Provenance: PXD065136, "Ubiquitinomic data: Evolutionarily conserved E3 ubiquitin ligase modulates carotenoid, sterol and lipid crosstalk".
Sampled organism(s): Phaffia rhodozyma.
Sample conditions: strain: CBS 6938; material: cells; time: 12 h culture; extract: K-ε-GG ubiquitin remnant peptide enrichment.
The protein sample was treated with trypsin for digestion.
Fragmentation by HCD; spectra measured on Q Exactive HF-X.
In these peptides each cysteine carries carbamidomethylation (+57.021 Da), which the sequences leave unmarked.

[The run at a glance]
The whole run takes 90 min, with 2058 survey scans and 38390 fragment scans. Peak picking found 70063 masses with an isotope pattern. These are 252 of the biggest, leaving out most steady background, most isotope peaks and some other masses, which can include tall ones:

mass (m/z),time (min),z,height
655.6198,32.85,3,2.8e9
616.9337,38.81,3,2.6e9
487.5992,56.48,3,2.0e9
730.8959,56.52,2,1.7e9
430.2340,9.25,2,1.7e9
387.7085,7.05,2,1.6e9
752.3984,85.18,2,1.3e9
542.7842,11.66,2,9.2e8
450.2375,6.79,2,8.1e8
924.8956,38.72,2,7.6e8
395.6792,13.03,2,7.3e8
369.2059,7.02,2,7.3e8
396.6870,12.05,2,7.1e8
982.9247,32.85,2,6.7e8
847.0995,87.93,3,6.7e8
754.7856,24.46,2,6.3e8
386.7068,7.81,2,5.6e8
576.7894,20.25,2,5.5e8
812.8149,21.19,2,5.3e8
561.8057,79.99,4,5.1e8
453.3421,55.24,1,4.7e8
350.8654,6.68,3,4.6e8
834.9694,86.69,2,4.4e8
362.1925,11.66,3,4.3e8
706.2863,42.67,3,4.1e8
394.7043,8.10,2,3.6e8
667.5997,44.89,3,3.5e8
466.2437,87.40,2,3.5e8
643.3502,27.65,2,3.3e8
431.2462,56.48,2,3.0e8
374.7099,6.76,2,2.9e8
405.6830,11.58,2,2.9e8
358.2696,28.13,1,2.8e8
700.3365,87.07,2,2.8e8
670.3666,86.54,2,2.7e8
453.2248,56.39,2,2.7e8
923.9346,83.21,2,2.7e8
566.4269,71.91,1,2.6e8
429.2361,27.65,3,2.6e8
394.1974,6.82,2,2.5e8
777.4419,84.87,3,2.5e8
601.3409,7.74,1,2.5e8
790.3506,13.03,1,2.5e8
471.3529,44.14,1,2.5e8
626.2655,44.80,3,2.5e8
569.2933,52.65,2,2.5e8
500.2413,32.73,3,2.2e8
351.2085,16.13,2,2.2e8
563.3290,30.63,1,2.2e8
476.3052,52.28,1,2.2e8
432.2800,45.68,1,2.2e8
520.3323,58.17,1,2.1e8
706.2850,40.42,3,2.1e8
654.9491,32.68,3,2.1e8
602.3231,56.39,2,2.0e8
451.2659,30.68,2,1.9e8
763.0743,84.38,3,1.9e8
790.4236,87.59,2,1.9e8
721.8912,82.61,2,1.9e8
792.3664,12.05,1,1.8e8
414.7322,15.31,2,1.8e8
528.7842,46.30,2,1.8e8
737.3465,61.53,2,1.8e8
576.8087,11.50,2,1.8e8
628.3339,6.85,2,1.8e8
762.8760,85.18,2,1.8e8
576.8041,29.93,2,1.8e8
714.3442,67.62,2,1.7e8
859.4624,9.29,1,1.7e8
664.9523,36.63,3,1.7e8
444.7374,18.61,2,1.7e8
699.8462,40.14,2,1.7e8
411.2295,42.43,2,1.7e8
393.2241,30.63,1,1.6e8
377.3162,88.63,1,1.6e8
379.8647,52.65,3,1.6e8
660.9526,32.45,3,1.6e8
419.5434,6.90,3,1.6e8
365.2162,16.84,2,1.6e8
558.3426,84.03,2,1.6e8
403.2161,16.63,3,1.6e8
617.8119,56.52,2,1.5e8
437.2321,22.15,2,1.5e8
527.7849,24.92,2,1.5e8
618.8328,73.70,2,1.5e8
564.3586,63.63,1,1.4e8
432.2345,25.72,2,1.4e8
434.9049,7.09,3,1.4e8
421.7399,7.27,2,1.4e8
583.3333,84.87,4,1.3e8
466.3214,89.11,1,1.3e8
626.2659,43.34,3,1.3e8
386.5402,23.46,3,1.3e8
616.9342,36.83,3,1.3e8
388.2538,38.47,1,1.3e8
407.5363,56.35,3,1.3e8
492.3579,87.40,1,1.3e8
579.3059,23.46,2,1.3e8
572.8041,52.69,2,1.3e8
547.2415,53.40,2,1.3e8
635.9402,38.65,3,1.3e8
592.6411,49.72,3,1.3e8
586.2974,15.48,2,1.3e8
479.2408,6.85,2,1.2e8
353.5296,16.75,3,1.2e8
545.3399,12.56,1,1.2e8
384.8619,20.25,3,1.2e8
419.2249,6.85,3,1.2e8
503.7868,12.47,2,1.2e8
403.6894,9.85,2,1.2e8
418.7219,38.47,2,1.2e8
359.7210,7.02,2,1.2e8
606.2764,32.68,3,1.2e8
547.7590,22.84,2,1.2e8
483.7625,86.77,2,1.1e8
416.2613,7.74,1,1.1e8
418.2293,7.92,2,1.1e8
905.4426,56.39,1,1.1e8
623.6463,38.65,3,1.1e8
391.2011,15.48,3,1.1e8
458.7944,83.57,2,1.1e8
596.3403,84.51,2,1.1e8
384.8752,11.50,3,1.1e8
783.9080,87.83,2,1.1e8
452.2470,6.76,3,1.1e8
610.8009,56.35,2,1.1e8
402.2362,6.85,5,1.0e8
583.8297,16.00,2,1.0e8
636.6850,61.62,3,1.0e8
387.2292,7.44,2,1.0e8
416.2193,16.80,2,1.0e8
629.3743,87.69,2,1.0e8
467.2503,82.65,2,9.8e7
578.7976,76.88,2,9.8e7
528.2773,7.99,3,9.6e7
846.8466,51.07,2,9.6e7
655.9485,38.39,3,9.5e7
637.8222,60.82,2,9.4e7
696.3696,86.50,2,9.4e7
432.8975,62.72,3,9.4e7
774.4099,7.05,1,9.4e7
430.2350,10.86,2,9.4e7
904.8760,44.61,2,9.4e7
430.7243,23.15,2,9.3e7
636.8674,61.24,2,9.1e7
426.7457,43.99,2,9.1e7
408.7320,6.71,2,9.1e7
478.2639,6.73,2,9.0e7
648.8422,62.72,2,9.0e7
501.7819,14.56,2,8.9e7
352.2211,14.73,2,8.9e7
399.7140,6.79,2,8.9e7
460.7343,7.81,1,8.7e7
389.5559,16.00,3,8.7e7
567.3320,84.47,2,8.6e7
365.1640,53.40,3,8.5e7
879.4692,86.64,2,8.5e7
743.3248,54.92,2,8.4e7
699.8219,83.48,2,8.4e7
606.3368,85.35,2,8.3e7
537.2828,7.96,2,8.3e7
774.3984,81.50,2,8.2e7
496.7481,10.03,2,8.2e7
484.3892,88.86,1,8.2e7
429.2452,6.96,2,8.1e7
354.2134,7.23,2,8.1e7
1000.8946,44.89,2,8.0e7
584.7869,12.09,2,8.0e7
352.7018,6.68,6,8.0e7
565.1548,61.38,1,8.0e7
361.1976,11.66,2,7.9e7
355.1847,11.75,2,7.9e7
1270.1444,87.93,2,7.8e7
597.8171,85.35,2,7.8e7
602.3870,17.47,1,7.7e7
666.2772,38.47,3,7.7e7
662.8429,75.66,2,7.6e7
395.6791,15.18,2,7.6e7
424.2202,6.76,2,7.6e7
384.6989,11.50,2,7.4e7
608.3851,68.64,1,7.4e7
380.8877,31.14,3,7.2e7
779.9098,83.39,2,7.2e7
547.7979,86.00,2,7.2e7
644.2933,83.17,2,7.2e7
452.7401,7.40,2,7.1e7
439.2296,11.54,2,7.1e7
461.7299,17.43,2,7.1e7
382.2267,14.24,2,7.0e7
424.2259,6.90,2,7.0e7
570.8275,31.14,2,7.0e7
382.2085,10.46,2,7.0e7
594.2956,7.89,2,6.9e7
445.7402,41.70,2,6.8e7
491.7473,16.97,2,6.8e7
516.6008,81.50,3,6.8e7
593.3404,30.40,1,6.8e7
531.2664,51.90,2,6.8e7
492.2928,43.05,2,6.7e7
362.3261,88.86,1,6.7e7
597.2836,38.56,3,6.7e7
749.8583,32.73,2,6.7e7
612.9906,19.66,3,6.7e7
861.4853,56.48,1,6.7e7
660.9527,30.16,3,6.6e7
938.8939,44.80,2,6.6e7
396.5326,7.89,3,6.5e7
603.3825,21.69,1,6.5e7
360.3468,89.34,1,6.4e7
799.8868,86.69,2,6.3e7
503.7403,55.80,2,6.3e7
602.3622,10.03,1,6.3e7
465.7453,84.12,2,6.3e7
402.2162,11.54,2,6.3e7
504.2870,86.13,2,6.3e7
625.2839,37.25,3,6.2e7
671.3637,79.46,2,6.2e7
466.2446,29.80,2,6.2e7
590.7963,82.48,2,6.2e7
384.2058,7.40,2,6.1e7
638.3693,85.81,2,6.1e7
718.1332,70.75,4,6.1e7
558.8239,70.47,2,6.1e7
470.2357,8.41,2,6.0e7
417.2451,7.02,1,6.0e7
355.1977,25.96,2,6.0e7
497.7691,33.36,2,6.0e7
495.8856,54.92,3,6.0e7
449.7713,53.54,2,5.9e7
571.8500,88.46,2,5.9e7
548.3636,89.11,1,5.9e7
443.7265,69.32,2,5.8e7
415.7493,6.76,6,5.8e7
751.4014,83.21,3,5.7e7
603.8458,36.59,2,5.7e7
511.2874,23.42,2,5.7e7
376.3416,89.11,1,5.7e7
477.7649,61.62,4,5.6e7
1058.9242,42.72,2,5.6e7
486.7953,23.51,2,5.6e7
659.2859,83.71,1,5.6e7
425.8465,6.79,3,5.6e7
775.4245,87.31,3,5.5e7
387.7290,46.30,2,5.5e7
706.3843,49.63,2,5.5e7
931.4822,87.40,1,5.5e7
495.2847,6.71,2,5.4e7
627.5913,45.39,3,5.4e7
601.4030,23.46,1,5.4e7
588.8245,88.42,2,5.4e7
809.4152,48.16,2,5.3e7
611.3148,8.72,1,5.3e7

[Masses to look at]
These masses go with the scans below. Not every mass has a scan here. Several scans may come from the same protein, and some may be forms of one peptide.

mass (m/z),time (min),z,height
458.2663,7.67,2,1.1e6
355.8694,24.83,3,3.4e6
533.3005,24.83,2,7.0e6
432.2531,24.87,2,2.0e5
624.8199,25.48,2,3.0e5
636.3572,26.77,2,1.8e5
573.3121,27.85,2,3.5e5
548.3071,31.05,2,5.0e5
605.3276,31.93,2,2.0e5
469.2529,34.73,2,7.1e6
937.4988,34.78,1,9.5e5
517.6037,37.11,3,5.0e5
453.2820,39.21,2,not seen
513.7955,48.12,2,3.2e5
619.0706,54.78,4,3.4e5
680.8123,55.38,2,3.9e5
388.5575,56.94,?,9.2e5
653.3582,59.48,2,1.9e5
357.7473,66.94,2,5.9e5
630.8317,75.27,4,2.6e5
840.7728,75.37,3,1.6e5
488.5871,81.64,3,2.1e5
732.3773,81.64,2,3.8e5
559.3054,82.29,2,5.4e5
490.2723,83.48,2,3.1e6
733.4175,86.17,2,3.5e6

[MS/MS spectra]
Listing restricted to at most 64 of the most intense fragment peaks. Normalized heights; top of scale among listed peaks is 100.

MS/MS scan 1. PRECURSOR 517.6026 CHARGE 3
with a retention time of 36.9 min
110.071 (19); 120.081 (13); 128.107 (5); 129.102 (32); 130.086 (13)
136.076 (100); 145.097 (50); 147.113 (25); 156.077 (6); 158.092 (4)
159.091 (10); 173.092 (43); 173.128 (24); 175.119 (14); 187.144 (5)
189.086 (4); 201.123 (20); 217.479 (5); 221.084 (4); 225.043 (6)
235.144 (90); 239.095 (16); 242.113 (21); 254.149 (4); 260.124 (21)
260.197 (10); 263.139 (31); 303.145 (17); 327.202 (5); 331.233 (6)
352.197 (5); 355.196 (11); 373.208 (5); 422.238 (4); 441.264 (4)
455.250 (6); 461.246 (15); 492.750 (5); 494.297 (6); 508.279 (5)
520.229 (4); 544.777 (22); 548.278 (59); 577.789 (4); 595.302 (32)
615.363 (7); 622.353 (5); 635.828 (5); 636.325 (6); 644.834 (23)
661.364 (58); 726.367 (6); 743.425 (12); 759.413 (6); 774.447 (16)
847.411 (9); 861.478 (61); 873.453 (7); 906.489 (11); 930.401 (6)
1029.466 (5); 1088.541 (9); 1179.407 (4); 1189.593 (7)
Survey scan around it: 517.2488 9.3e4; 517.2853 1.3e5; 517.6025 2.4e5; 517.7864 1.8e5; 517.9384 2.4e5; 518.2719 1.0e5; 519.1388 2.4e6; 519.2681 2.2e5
Plausible peptides:
1. VYVTSQNHQYALK (0.99)
From: Carbamoyl phosphate synthase arginine-specific small chain (A0A0F7SLF5, Phaffia rhodozyma)
Marked peaks: 147.113: y1, 260.197: y2, 331.233: y3, 494.297: y4, 622.353: y5, 759.413: y6, 873.453: y7, 1088.541: y9, 544.777: y9^2+, 1189.593: y10, 595.302: y10^2+, 644.834: y11^2+, 726.367: y12^2+, 263.139: b2, 129.102: y1-H2O, 130.086: y1-NH3, 492.750: y8-NH3^2+, 635.828: y11-H2O^2+, 636.325: y11-NH3^2+, 235.144: a2, 173.128: internal-VT-CO, 189.086: internal-TS, 201.123: internal-VT, 110.071: immonium H, 136.076: immonium Y
Probably mixed in: TASLLSNATR, charge 2, m/z 517.29; its peaks: 173.092: b2, 175.119: y1, 260.124: b3, 373.208: b4, 461.246: y4, 548.278: y5, 661.364: y6, 774.447: y7, 861.478: y8

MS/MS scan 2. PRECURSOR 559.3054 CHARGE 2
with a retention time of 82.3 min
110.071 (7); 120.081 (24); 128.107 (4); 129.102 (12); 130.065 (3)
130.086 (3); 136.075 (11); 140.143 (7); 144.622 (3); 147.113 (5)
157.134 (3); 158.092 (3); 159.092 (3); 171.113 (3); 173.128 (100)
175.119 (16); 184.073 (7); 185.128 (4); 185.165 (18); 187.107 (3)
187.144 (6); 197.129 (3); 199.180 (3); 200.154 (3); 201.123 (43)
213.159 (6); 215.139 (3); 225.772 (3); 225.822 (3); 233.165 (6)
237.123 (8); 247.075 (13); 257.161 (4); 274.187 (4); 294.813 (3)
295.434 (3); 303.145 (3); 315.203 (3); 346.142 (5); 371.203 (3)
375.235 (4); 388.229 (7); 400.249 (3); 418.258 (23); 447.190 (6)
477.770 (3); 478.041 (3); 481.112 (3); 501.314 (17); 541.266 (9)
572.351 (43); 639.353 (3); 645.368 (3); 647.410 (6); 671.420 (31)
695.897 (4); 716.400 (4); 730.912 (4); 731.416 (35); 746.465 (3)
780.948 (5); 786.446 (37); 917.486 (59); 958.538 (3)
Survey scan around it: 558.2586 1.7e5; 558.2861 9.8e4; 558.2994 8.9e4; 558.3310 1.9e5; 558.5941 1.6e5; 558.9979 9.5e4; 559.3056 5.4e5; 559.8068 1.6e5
Plausible peptides:
1. SIMDVALNVR (0.99)
From: Carbamoyl phosphate synthase arginine-specific small chain (A0A0F7SLF5, Phaffia rhodozyma)
Marked peaks: 175.119: y1, 274.187: y2, 388.229: y3, 501.314: y4, 572.351: y5, 671.420: y6, 786.446: y7, 917.486: y8, 201.123: b2, 447.190: b4, 158.092: y1-NH3, 257.161: y2-NH3, 371.203: y3-NH3, 173.128: a2, 157.134: internal-AL-CO, 171.113: internal-VA, 185.128: internal-AL, 247.075: internal-MD, 346.142: internal-MDV

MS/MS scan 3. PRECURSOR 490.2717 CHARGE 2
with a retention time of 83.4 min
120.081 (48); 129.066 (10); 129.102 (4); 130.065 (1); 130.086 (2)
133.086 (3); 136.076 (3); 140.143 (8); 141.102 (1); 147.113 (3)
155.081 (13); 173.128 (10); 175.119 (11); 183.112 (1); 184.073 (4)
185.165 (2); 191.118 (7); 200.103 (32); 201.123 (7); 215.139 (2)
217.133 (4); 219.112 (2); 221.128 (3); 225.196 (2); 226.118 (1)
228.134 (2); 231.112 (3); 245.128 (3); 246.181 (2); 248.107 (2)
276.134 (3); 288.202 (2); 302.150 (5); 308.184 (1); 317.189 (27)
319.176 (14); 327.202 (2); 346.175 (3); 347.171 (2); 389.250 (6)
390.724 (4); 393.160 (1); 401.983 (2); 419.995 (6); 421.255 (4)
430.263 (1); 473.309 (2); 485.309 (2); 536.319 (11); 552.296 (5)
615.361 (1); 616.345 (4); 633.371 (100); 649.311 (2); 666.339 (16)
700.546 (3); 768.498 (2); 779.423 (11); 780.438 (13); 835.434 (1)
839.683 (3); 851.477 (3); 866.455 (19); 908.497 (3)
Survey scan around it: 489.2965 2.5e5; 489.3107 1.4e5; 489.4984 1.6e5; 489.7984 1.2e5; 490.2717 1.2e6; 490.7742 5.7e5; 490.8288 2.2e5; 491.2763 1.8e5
Plausible peptides:
1. AGAFPFTLR (0.99)
From: Metallopeptidase (A0A0F7SSB4, Phaffia rhodozyma)
Marked peaks: 175.119: y1, 288.202: y2, 389.250: y3, 536.319: y4, 633.371: y5, 317.189: y5^2+, 780.438: y6, 390.724: y6^2+, 851.477: y7, 908.497: y8, 129.066: b2, 200.103: b3, 347.171: b4, 615.361: y5-H2O, 616.345: y5-NH3, 308.184: y5-H2O^2+, 319.176: a4, 191.118: internal-AF-CO, 215.139: internal-TL, 217.133: internal-FP-CO, 219.112: internal-AF, 245.128: internal-FP, 276.134: internal-GAF, 346.175: internal-PFT, 120.081: immonium F

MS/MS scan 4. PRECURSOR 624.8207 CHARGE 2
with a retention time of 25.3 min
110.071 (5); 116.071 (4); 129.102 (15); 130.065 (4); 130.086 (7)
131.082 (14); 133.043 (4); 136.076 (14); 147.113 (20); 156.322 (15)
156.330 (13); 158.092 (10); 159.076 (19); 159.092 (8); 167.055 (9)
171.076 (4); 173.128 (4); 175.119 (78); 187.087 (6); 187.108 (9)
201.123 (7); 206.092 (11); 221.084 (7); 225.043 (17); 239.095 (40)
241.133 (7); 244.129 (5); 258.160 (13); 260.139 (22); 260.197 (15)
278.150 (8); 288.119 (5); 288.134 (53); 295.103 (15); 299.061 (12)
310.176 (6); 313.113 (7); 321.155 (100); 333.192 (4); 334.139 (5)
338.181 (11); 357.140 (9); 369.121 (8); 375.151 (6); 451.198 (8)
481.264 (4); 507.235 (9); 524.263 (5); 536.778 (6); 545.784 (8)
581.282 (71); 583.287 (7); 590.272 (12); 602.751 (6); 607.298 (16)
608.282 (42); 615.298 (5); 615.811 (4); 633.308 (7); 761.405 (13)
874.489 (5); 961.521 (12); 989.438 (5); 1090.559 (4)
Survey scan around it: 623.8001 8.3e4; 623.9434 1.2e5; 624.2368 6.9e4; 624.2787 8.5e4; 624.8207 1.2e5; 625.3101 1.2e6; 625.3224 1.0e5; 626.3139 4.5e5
Plausible peptides:
1. SAESIKDEELK (0.99)
From: Metallopeptidase (A0A0F7SSB4, Phaffia rhodozyma)
Marked peaks: 147.113: y1, 260.197: y2, 633.308: y5, 761.405: y6, 874.489: y7, 961.521: y8, 481.264: y8^2+, 1090.559: y9, 545.784: y9^2+, 159.076: b2, 288.119: b3, 375.151: b4, 989.438: b9, 129.102: y1-H2O, 130.086: y1-NH3, 615.298: y5-H2O, 536.778: y9-H2O^2+, 357.140: b4-H2O, 131.082: a2, 615.811: precursor-H2O^2+

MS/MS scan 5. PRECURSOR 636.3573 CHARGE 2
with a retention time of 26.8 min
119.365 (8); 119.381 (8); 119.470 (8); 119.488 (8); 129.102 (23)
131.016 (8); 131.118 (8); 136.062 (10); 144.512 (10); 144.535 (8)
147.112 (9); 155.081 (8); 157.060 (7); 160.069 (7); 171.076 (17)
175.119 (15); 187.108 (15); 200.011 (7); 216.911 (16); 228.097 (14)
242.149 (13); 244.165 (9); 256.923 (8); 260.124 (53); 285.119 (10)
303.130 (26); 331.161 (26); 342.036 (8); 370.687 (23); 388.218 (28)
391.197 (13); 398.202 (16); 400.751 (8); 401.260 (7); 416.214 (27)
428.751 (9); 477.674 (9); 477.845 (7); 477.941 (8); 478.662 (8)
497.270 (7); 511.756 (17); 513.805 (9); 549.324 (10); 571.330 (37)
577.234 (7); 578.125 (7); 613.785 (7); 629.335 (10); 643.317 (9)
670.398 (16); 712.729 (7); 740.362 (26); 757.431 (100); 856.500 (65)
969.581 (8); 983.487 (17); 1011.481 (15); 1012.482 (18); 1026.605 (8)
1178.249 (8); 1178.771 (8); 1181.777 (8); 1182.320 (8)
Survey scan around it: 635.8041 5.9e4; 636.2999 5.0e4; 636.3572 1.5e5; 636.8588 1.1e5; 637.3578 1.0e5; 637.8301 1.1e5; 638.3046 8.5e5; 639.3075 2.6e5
Plausible peptides:
1. SSAGLVSVGNRPK (0.99)
From: GATA-4/5/6 transcription factors (A0A0F7SYU6, Phaffia rhodozyma)
Marked peaks: 147.112: y1, 244.165: y2, 571.330: y5, 670.398: y6, 757.431: y7, 856.500: y8, 428.751: y8^2+, 969.581: y9, 1026.605: y10, 513.805: y10^2+, 549.324: y11^2+, 303.130: b4, 416.214: b5, 129.102: y1-H2O, 157.060: b2-H2O, 228.097: b3-H2O, 285.119: b4-H2O, 398.202: b5-H2O, 497.270: b6-H2O, 388.218: a5, 187.108: internal-VS, 242.149: internal-AGL

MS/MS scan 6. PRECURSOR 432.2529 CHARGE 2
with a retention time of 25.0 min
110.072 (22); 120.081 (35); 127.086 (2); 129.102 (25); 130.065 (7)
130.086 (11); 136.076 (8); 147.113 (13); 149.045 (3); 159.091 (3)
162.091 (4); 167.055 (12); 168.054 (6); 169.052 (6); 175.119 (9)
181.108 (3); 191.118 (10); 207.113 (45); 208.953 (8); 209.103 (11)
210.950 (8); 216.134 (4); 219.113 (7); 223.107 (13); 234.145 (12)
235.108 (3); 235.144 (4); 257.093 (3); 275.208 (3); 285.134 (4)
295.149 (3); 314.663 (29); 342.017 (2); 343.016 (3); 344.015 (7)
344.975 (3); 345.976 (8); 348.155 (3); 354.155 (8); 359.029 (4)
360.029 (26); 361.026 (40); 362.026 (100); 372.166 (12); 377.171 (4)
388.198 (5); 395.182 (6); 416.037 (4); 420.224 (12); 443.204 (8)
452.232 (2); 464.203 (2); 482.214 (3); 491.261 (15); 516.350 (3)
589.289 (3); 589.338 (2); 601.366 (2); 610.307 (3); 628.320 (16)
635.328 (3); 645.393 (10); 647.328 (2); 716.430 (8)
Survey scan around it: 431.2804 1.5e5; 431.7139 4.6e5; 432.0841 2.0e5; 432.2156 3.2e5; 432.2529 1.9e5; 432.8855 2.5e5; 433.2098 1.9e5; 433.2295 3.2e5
Plausible peptides:
1. FAEIQKK (0.65)
From: Metallopeptidase (A0A0F7SSB4, Phaffia rhodozyma), if the peptide is right
Marked peaks: 147.113: y1, 275.208: y2, 516.350: y4, 645.393: y5, 716.430: y6, 219.113: b2, 348.155: b3, 129.102: y1-H2O, 130.086: y1-NH3, 191.118: a2, 120.081: immonium F

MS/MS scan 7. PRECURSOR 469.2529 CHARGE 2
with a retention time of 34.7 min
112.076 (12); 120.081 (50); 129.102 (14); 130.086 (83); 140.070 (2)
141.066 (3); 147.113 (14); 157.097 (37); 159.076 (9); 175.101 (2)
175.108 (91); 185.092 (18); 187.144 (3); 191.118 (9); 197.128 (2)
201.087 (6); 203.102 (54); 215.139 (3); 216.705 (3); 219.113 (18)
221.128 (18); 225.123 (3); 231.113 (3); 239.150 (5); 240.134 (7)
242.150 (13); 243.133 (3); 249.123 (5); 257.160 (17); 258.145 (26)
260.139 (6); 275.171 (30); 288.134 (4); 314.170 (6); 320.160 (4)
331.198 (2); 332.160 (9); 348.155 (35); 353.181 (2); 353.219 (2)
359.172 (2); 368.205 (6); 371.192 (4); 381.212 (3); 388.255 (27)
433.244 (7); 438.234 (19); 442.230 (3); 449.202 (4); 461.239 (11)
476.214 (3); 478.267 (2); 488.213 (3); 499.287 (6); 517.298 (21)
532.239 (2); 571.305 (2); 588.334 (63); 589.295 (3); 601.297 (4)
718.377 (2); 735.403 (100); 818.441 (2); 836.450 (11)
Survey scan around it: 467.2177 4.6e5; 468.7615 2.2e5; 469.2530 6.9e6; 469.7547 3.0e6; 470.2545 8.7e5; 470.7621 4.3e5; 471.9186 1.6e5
Plausible peptides:
1. TTFAEIQK (0.99)
From: Metallopeptidase (A0A0F7SSB4, Phaffia rhodozyma)
Marked peaks: 147.113: y1, 275.171: y2, 388.255: y3, 517.298: y4, 588.334: y5, 735.403: y6, 368.205: y6^2+, 836.450: y7, 203.102: b2, 129.102: y1-H2O, 130.086: y1-NH3, 257.160: y2-H2O, 258.145: y2-NH3, 499.287: y4-H2O, 571.305: y5-NH3, 718.377: y6-NH3, 818.441: y7-H2O, 185.092: b2-H2O, 332.160: b3-H2O, 532.239: b5-H2O, 175.108: a2, 191.118: internal-FA-CO, 201.087: internal-AE, 215.139: internal-EI-CO, 219.113: internal-FA, 221.128: internal-TF-CO, 225.123: internal-EI-H2O, 231.113: internal-TF-H2O, 242.150: internal-IQ, 243.133: internal-EI, 249.123: internal-TF, 314.170: internal-AEI, 320.160: internal-TFA, 348.155: internal-FAE, 353.181: internal-EIQ-H2O, 371.192: internal-EIQ, 442.230: internal-AEIQ, 449.202: internal-TFAE, 461.239: internal-FAEI, 120.081: immonium F

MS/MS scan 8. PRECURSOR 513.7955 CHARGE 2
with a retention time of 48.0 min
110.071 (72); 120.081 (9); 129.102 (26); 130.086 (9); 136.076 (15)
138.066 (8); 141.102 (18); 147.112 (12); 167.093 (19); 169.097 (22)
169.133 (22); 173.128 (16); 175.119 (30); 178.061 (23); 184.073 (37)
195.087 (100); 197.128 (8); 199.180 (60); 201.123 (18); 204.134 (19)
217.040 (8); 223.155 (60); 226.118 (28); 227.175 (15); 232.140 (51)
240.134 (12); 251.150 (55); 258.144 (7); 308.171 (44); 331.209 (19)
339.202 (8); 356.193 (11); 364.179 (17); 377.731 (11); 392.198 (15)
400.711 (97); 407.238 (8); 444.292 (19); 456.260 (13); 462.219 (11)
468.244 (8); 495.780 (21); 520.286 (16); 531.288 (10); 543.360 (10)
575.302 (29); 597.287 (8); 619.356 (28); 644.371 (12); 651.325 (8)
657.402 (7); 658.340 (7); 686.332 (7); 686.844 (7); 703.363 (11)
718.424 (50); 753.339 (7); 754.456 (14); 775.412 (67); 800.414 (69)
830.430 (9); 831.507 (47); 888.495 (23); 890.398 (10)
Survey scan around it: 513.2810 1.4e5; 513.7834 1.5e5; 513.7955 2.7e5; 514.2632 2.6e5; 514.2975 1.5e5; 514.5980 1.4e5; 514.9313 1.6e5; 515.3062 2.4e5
Plausible peptides:
1. LIPQIEEGK (0.99)
From: Metallopeptidase (A0A0F7SSB4, Phaffia rhodozyma)
Marked peaks: 147.112: y1, 204.134: y2, 462.219: y4, 575.302: y5, 703.363: y6, 800.414: y7, 400.711: y7^2+, 227.175: b2, 129.102: y1-H2O, 130.086: y1-NH3, 686.332: y6-NH3, 392.198: y7-NH3^2+, 199.180: a2, 339.202: internal-IPQ, 468.244: internal-PQIE, 597.287: internal-PQIEE
Probably mixed in: HLMLLADGR, charge 2, m/z 513.28; its peaks: 175.119: y1, 232.140: y2, 251.150: b2, 531.288: y5, 644.371: y6, 775.412: y7, 888.495: y8

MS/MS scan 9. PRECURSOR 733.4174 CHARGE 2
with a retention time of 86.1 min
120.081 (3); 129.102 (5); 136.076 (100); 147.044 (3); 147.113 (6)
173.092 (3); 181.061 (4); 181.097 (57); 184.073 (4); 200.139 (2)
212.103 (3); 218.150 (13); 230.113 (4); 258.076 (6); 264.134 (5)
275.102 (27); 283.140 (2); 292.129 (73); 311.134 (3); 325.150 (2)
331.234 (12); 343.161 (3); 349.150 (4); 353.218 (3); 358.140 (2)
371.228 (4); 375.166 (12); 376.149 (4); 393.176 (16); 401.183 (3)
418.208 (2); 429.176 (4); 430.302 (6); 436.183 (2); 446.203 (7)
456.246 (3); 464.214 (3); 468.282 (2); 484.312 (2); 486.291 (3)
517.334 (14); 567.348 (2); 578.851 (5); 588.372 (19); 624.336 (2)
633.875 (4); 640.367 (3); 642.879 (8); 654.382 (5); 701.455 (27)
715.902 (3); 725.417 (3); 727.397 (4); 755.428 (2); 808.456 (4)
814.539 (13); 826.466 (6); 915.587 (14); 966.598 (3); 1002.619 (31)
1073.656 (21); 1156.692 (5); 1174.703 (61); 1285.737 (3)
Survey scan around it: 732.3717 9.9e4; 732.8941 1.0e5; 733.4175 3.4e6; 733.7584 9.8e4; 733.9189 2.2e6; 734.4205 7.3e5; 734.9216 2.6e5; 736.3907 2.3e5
Plausible peptides:
1. YQTASTILASVIAK (0.99)
From: Metallopeptidase (A0A0F7SSB4, Phaffia rhodozyma)
Marked peaks: 147.113: y1, 218.150: y2, 331.234: y3, 430.302: y4, 517.334: y5, 588.372: y6, 701.455: y7, 814.539: y8, 915.587: y9, 1002.619: y10, 1073.656: y11, 1174.703: y12, 292.129: b2, 393.176: b3, 464.214: b4, 129.102: y1-H2O, 200.139: y2-H2O, 1156.692: y12-H2O, 578.851: y12-H2O^2+, 1285.737: y13-NH3, 642.879: y13-H2O^2+, 275.102: b2-NH3, 375.166: b3-H2O, 376.149: b3-NH3, 446.203: b4-H2O, 264.134: a2, 173.092: internal-TA, 212.103: internal-QT-H2O, 230.113: internal-QT, 371.228: internal-LASV, 136.076: immonium Y

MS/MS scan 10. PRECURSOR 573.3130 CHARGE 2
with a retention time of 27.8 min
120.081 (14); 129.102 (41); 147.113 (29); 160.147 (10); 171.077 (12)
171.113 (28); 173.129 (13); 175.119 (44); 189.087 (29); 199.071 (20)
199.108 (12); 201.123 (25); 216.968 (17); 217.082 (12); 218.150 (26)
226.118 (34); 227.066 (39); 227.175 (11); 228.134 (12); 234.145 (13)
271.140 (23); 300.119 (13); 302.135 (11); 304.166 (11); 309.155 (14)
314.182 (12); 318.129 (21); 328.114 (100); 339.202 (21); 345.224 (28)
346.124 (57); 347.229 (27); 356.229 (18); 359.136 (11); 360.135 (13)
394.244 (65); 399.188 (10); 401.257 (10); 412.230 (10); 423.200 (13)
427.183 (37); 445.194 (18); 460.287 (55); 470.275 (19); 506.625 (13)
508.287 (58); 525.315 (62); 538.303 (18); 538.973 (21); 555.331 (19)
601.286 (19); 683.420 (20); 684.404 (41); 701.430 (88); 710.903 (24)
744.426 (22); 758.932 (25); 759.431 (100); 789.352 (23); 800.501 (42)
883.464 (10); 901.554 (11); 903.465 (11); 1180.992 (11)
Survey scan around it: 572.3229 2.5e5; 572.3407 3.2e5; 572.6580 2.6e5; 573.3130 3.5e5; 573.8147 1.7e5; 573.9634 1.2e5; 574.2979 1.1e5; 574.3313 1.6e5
Plausible peptides:
1. [Acetyl]-SDTVQIK[GG]AK (0.99)
From: Metallopeptidase (A0A0F7SSB4, Phaffia rhodozyma)
Marked peaks: 147.113: y1, 218.150: y2, 460.287: y3, 701.430: y5, 800.501: y6, 901.554: y7, 346.124: b3, 445.194: b4, 129.102: y1-H2O, 201.123: y2-NH3, 684.404: y5-NH3, 227.066: b2-H2O, 328.114: b3-H2O, 427.183: b4-H2O, 217.082: a2, 318.129: a3

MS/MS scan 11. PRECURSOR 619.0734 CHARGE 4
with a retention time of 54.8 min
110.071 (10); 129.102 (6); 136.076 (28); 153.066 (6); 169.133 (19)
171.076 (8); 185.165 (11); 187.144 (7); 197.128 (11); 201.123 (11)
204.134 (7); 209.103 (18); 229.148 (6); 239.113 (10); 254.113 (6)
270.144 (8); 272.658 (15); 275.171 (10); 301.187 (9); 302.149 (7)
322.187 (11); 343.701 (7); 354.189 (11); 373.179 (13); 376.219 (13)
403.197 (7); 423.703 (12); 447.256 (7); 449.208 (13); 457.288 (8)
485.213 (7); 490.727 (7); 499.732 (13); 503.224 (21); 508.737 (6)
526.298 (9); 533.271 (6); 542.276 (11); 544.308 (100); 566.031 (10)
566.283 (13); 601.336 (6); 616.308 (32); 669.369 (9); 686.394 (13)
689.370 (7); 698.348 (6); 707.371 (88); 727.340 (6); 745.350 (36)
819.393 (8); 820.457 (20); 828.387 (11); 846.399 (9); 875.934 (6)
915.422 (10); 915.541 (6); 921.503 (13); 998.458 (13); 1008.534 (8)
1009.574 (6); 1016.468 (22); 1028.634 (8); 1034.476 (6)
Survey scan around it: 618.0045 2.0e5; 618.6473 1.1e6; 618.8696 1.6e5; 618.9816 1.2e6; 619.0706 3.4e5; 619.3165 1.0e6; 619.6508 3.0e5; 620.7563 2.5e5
Plausible peptides:
1. VLPVEGQLSCQHLQNTPDGPKR (0.60)
From: Metallopeptidase (A0A0F7SSB4, Phaffia rhodozyma), if the peptide is right
Marked peaks: 457.288: y4, 229.148: y4^2+, 669.369: y6, 819.393: y14^2+, 875.934: y15^2+, 566.031: y20^4+, 185.165: a2, 110.071: immonium H, 566.283: y20^4+ isotope
Probably mixed in: HTTYIETSTIYPATAGK, charge 3, m/z 618.65; its peaks: 204.134: y2, 239.113: b2, 275.171: y3, 376.219: y4, 447.256: y5, 503.224: b4, 544.308: y6, 616.308: b5, 707.371: y7, 745.350: b6, 820.457: y8, 846.399: b7, 921.503: y9, 1008.534: y10, 1034.476: b9

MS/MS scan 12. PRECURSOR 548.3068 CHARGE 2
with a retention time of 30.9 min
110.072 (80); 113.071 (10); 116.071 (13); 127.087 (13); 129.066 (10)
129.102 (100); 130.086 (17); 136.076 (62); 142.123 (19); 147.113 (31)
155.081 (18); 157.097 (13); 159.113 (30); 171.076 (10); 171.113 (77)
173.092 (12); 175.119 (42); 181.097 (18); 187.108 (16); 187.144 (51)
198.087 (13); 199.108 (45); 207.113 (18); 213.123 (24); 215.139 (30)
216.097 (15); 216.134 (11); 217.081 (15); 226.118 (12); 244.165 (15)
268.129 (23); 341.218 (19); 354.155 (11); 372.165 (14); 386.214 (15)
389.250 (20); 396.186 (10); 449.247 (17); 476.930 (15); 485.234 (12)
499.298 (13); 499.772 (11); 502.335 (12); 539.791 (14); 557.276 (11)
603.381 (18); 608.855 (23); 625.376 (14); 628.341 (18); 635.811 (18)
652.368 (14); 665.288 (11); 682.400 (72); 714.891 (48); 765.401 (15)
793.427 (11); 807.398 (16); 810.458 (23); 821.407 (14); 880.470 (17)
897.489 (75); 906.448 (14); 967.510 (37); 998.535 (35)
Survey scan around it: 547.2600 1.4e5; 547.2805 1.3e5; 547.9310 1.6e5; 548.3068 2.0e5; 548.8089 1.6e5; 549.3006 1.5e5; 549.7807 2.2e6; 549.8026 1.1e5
Plausible peptides:
1. KSDITYQLK (0.99)
From: Metallopeptidase (A0A0F7SSB4, Phaffia rhodozyma)
Marked peaks: 147.113: y1, 652.368: y5, 880.470: y7, 967.510: y8, 216.134: b2, 129.102: y1-H2O, 130.086: y1-NH3, 199.108: b2-NH3, 539.791: precursor-NH3^2+, 136.076: immonium Y

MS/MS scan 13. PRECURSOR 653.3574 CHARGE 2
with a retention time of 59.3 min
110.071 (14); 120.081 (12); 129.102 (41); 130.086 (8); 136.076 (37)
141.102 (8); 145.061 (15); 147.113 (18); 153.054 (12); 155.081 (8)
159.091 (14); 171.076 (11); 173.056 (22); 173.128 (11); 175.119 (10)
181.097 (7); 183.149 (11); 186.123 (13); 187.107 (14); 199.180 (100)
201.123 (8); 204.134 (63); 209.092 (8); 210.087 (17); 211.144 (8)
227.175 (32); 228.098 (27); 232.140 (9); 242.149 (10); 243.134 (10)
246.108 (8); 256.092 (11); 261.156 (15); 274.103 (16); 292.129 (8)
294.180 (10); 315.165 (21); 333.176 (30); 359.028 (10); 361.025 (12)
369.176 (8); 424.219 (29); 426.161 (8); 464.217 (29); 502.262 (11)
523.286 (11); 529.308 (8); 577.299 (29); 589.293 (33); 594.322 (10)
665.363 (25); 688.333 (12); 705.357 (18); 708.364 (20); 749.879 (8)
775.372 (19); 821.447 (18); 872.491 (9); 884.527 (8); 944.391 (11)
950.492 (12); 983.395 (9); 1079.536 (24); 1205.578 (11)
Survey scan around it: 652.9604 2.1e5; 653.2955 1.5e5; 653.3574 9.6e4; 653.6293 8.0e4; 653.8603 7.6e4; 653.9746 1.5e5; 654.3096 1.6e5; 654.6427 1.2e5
Plausible peptides:
1. LIEEGVAAVYNK (0.99)
From: Metallopeptidase (A0A0F7SSB4, Phaffia rhodozyma)
Marked peaks: 147.113: y1, 261.156: y2, 424.219: y3, 523.286: y4, 594.322: y5, 665.363: y6, 821.447: y8, 950.492: y9, 1079.536: y10, 227.175: b2, 129.102: y1-H2O, 130.086: y1-NH3, 577.299: y5-NH3, 199.180: a2, 242.149: internal-VAA, 136.076: immonium Y

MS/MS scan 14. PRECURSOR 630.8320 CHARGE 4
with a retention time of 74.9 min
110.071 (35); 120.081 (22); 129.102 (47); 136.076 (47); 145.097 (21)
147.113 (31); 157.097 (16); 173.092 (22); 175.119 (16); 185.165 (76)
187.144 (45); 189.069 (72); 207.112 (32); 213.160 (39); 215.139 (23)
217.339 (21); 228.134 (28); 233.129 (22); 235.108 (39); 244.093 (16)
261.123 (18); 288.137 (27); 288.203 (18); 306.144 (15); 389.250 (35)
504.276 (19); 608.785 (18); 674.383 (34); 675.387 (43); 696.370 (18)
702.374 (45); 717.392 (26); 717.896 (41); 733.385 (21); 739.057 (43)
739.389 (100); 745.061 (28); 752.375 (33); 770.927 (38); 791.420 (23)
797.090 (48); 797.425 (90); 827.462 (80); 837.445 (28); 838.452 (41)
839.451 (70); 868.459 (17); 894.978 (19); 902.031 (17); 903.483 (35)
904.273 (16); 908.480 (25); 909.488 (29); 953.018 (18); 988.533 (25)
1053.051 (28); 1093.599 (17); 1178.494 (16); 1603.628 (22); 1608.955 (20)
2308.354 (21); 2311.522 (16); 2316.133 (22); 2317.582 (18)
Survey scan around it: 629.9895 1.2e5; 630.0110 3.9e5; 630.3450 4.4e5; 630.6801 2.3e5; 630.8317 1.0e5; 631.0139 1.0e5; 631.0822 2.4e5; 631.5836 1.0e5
Plausible peptides:
1. MGVQEAVQHGLLRPYEVVHTEK (0.90)
From: Metallopeptidase (A0A0F7SSB4, Phaffia rhodozyma)
Marked peaks: 147.113: y1, 770.927: y13^2+, 839.451: y14^2+, 903.483: y15^2+, 953.018: y16^2+, 988.533: y17^2+, 1053.051: y18^2+, 702.374: y18^3+, 745.061: y19^3+, 797.090: y21^3+, 189.069: b2, 288.137: b3, 129.102: y1-H2O, 894.978: y15-NH3^2+, 110.071: immonium H, 136.076: immonium Y, 797.425: y21^3+ isotope

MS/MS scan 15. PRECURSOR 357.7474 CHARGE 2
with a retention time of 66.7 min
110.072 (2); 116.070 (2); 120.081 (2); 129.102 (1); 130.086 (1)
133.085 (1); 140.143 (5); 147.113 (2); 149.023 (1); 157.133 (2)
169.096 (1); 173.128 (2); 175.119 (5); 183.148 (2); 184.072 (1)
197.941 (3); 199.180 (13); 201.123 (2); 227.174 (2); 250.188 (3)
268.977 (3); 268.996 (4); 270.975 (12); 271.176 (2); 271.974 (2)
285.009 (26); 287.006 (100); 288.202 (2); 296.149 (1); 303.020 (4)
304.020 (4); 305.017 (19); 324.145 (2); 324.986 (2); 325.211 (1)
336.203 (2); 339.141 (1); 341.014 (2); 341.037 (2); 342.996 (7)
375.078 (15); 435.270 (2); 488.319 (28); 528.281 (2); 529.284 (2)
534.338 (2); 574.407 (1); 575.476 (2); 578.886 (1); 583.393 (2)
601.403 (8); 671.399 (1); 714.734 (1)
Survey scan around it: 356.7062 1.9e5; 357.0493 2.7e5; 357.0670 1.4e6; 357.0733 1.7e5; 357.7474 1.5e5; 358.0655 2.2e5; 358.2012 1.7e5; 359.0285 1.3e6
Plausible peptides: no reliable match

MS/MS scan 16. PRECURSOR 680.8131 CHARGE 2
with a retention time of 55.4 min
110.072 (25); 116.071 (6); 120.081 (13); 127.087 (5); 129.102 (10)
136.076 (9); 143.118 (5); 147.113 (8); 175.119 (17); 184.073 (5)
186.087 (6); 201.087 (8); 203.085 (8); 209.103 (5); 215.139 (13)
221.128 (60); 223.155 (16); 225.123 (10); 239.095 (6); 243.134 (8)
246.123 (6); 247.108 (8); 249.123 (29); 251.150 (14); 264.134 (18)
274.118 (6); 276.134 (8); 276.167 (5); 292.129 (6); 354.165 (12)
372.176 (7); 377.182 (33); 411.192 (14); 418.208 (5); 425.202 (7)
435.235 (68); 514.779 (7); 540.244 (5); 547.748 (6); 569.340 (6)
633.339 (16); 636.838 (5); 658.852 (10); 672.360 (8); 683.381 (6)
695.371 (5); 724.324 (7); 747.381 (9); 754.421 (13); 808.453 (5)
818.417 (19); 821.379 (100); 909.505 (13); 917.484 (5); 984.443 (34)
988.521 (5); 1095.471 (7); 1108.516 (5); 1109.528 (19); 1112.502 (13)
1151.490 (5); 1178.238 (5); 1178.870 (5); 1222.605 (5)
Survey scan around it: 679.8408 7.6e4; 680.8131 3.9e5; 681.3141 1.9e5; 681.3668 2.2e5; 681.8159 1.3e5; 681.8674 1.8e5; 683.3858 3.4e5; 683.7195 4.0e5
Plausible peptides:
1. TFQYPSSDPYR (0.99)
From: GATA-4/5/6 transcription factors (A0A0F7SYU6, Phaffia rhodozyma)
Marked peaks: 175.119: y1, 435.235: y3, 821.379: y7, 411.192: y7^2+, 984.443: y8, 1112.502: y9, 249.123: b2, 377.182: b3, 540.244: b4, 724.324: b6, 418.208: y3-NH3, 1095.471: y9-NH3, 547.748: y9-H2O^2+, 221.128: a2, 264.134: internal-QY-CO, 276.134: internal-FQ, 292.129: internal-QY, 120.081: immonium F, 136.076: immonium Y

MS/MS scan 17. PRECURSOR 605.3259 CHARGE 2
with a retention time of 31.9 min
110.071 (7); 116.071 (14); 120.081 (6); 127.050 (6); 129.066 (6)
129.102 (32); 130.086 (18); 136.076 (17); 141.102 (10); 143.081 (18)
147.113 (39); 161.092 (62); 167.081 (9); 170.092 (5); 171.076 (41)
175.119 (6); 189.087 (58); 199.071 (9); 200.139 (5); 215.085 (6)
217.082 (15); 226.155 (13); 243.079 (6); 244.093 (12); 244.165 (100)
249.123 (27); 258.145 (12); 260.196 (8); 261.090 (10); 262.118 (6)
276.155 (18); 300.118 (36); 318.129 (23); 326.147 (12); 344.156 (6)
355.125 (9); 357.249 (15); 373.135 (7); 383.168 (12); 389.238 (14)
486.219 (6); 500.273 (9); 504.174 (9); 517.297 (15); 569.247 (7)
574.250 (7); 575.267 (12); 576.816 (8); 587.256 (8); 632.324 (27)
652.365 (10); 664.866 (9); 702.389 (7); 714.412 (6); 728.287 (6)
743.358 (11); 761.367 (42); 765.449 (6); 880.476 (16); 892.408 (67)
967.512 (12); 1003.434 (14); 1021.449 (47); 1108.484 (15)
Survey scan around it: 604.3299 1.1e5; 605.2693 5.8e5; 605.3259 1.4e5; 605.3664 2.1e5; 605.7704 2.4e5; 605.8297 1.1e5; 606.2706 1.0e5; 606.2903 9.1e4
Compared with scan 12, the neutral mass is about 114.04 Da heavier. Shared peaks include scan 12's y1, y5, y7 and y8.
Plausible peptides:
1. K[GG]SDITYQLK (0.90)
From: Metallopeptidase (A0A0F7SSB4, Phaffia rhodozyma)
Marked peaks: 147.113: y1, 260.196: y2, 652.365: y5, 765.449: y6, 880.476: y7, 967.512: y8, 129.102: y1-H2O, 130.086: y1-NH3, 136.076: immonium Y
Probably mixed in: TSEMEDQLEK, charge 2, m/z 605.27; its peaks: 189.087: b2, 276.155: y2, 318.129: b3, 389.238: y3, 517.297: y4, 632.324: y5, 761.367: y6, 892.408: y7, 1021.449: y8, 1108.484: y9

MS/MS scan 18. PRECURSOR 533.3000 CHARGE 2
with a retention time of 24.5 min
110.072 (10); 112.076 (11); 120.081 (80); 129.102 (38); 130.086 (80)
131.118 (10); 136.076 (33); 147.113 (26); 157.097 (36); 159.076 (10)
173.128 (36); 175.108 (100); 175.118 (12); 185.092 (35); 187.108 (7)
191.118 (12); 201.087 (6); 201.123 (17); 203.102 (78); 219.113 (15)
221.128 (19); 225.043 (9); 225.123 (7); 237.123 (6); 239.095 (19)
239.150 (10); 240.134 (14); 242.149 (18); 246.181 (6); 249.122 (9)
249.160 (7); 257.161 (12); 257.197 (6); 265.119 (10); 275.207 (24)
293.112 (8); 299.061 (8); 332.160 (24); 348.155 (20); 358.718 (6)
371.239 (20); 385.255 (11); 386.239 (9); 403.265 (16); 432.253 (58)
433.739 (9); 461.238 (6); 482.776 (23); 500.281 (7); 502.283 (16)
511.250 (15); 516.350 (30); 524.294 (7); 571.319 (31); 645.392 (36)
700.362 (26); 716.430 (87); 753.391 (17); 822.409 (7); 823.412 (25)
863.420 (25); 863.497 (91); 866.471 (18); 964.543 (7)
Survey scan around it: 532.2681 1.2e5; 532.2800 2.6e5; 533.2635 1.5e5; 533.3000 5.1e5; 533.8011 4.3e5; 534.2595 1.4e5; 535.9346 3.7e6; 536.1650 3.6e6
Relative to scan 7, the neutral mass is about 128.09 Da heavier. Shared peaks include that scan's b2 and y1. Moved by the same mass: scan 7's y2 to 403.265 (y3 here), y3 to 516.350 (y4 here), y4 to 645.392 (y5 here), y5 to 716.430 (y6 here), y6 to 863.497 (y7 here).
Plausible peptides:
1. TTFAEIQKK (0.99)
From: Metallopeptidase (A0A0F7SSB4, Phaffia rhodozyma)
Marked peaks: 147.113: y1, 275.207: y2, 403.265: y3, 516.350: y4, 645.392: y5, 716.430: y6, 358.718: y6^2+, 863.497: y7, 432.253: y7^2+, 964.543: y8, 482.776: y8^2+, 203.102: b2, 129.102: y1-H2O, 130.086: y1-NH3, 257.197: y2-H2O, 385.255: y3-H2O, 386.239: y3-NH3, 185.092: b2-H2O, 332.160: b3-H2O, 175.108: a2, 524.294: precursor-H2O^2+, 191.118: internal-FA-CO, 201.087: internal-AE, 219.113: internal-FA, 221.128: internal-TF-CO, 242.149: internal-IQ, 249.122: internal-TF, 257.161: internal-QK, 348.155: internal-FAE, 461.238: internal-FAEI, 120.081: immonium F

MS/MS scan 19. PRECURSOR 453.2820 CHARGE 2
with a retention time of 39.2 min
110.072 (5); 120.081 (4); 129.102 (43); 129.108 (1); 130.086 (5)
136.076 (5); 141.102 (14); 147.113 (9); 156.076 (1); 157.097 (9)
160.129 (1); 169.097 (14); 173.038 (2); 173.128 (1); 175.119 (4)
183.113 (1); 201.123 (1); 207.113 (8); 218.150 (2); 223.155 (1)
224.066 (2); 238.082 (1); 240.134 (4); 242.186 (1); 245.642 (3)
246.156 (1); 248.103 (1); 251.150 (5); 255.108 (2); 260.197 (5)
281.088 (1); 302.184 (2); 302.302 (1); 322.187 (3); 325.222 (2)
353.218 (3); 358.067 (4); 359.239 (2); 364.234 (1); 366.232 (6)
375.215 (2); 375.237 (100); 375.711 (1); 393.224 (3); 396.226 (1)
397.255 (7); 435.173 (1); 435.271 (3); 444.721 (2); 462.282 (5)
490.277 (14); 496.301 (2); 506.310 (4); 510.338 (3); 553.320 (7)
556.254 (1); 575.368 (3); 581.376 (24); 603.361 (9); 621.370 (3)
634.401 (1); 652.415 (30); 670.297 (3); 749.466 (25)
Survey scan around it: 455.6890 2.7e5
Plausible peptides:
1. GVPAALHLK (0.99)
From: Carbamoyl phosphate synthase arginine-specific small chain (A0A0F7SLF5, Phaffia rhodozyma)
Marked peaks: 147.113: y1, 260.197: y2, 397.255: y3, 510.338: y4, 581.376: y5, 652.415: y6, 749.466: y7, 375.237: y7^2+, 157.097: b2, 396.226: b5, 130.086: y1-NH3, 242.186: y2-H2O, 129.102: a2, 141.102: internal-PA-CO, 169.097: internal-PA, 223.155: internal-LH-CO, 240.134: internal-PAA, 251.150: internal-LH, 322.187: internal-ALH, 353.218: internal-PAAL, 364.234: internal-LHL, 393.224: internal-AALH, 435.271: internal-ALHL, 490.277: internal-PAALH, 603.361: internal-PAALHL, 110.072: immonium H

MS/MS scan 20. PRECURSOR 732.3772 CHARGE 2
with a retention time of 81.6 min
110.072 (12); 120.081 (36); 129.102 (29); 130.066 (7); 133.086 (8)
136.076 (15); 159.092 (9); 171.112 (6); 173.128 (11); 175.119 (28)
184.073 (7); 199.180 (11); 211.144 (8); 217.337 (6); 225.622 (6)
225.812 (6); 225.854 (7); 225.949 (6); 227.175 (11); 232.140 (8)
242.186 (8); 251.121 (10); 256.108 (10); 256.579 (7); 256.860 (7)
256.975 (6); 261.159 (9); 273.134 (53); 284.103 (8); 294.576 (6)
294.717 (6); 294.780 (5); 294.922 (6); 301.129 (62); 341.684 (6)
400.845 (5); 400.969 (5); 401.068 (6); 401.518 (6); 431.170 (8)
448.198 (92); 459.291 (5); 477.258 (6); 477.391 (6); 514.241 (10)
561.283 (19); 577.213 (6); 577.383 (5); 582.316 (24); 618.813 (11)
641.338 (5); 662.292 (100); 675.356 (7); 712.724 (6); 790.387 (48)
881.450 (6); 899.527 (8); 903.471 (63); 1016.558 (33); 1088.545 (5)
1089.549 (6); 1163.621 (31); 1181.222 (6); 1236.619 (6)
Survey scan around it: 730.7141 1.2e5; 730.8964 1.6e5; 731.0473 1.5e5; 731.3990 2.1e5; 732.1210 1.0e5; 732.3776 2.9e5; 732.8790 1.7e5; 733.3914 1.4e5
Plausible peptides:
1. NWFILKPGMSDR (0.99)
From: Predicted tubulin-tyrosine ligase (A0A0F7SS09, Phaffia rhodozyma)
Marked peaks: 175.119: y1, 662.292: y6, 790.387: y7, 903.471: y8, 1016.558: y9, 1163.621: y10, 582.316: y10^2+, 675.356: y11^2+, 301.129: b2, 448.198: b3, 561.283: b4, 284.103: b2-NH3, 431.170: b3-NH3, 273.134: a2, 199.180: internal-IL-CO, 227.175: internal-IL, 242.186: internal-LK, 261.159: internal-FI, 120.081: immonium F, 159.092: immonium W

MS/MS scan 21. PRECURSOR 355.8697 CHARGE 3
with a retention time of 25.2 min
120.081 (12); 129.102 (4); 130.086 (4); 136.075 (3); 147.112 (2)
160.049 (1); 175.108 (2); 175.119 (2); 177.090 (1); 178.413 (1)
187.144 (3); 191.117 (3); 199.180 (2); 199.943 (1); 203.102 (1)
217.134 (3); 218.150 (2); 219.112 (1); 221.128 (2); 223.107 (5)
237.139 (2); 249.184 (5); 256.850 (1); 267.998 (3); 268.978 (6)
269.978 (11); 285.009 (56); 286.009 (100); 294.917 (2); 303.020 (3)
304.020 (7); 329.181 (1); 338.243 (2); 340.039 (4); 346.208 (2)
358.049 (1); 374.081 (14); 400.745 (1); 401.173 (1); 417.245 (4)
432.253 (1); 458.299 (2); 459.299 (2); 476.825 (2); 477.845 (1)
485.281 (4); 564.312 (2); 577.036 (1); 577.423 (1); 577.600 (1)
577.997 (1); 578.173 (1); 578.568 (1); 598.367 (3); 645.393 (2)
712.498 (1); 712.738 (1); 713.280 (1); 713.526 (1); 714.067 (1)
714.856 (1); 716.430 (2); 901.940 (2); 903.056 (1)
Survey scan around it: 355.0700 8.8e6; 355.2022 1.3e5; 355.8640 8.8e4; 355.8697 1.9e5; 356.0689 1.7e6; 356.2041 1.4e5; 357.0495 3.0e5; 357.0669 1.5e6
Same neutral mass as scan 18, in a different charge state. Shared peaks include that scan's b2, y1, y5, y6 and y7^2+.
Plausible peptides:
1. TTFAEIQKK (0.90)
From: Metallopeptidase (A0A0F7SSB4, Phaffia rhodozyma)
Marked peaks: 147.112: y1, 645.393: y5, 716.430: y6, 432.253: y7^2+, 203.102: b2, 129.102: y1-H2O, 130.086: y1-NH3, 175.108: a2, 120.081: immonium F

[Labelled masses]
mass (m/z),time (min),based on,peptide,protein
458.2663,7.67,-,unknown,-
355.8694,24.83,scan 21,TTFAEIQKK,Metallopeptidase (A0A0F7SSB4)
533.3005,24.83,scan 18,TTFAEIQKK,Metallopeptidase (A0A0F7SSB4)
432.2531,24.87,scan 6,FAEIQKK (uncertain),"Metallopeptidase (A0A0F7SSB4), if the peptide is right"
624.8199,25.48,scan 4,SAESIKDEELK,Metallopeptidase (A0A0F7SSB4)
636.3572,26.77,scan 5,SSAGLVSVGNRPK,GATA-4/5/6 transcription factors (A0A0F7SYU6)
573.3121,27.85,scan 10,[Acetyl]-SDTVQIK[GG]AK,Metallopeptidase (A0A0F7SSB4)
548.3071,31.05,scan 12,KSDITYQLK,Metallopeptidase (A0A0F7SSB4)
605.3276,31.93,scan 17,K[GG]SDITYQLK,Metallopeptidase (A0A0F7SSB4)
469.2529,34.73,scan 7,TTFAEIQK,Metallopeptidase (A0A0F7SSB4)
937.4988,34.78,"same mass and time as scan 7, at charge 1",TTFAEIQK,Metallopeptidase (A0A0F7SSB4)
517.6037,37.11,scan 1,VYVTSQNHQYALK,Carbamoyl phosphate synthase arginine-specific small chain (A0A0F7SLF5)
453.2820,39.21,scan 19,GVPAALHLK,Carbamoyl phosphate synthase arginine-specific small chain (A0A0F7SLF5)
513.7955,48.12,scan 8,LIPQIEEGK,Metallopeptidase (A0A0F7SSB4)
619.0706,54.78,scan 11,VLPVEGQLSCQHLQNTPDGPKR (uncertain),"Metallopeptidase (A0A0F7SSB4), if the peptide is right"
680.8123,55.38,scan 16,TFQYPSSDPYR,GATA-4/5/6 transcription factors (A0A0F7SYU6)
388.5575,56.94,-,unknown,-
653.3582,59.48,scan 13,LIEEGVAAVYNK,Metallopeptidase (A0A0F7SSB4)
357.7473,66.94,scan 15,unknown,-
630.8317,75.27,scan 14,MGVQEAVQHGLLRPYEVVHTEK,Metallopeptidase (A0A0F7SSB4)
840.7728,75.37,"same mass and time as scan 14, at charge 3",MGVQEAVQHGLLRPYEVVHTEK,Metallopeptidase (A0A0F7SSB4)
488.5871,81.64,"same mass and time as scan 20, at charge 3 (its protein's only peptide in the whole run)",NWFILKPGMSDR,Predicted tubulin-tyrosine ligase (A0A0F7SS09) (rests on one peptide)
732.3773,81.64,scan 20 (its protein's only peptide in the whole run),NWFILKPGMSDR,Predicted tubulin-tyrosine ligase (A0A0F7SS09) (rests on one peptide)
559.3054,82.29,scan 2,SIMDVALNVR,Carbamoyl phosphate synthase arginine-specific small chain (A0A0F7SLF5)
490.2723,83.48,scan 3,AGAFPFTLR,Metallopeptidase (A0A0F7SSB4)
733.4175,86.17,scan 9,YQTASTILASVIAK,Metallopeptidase (A0A0F7SSB4)

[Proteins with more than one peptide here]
- Scans 1, 2 and 19: 3 peptides of Carbamoyl phosphate synthase arginine-specific small chain (A0A0F7SLF5, Phaffia rhodozyma). These scans cover residues 34-42, 271-280 and 336-348 of its 438 residues.
- Scans 3, 4, 7, 8, 9, 10, 12, 13, 14, 17, 18 and 21: 10 peptides of Metallopeptidase (A0A0F7SSB4, Phaffia rhodozyma). These scans cover residues 2-10, 31-53, 65-76, 262-270, 276-293, 303-324 and 359-369 of its 398 residues. Scans 6 and 11 may belong here too.
- Scans 5 and 16: 2 peptides of GATA-4/5/6 transcription factors (A0A0F7SYU6, Phaffia rhodozyma). These scans cover residues 1056-1066 and 1434-1446 of its 1514 residues.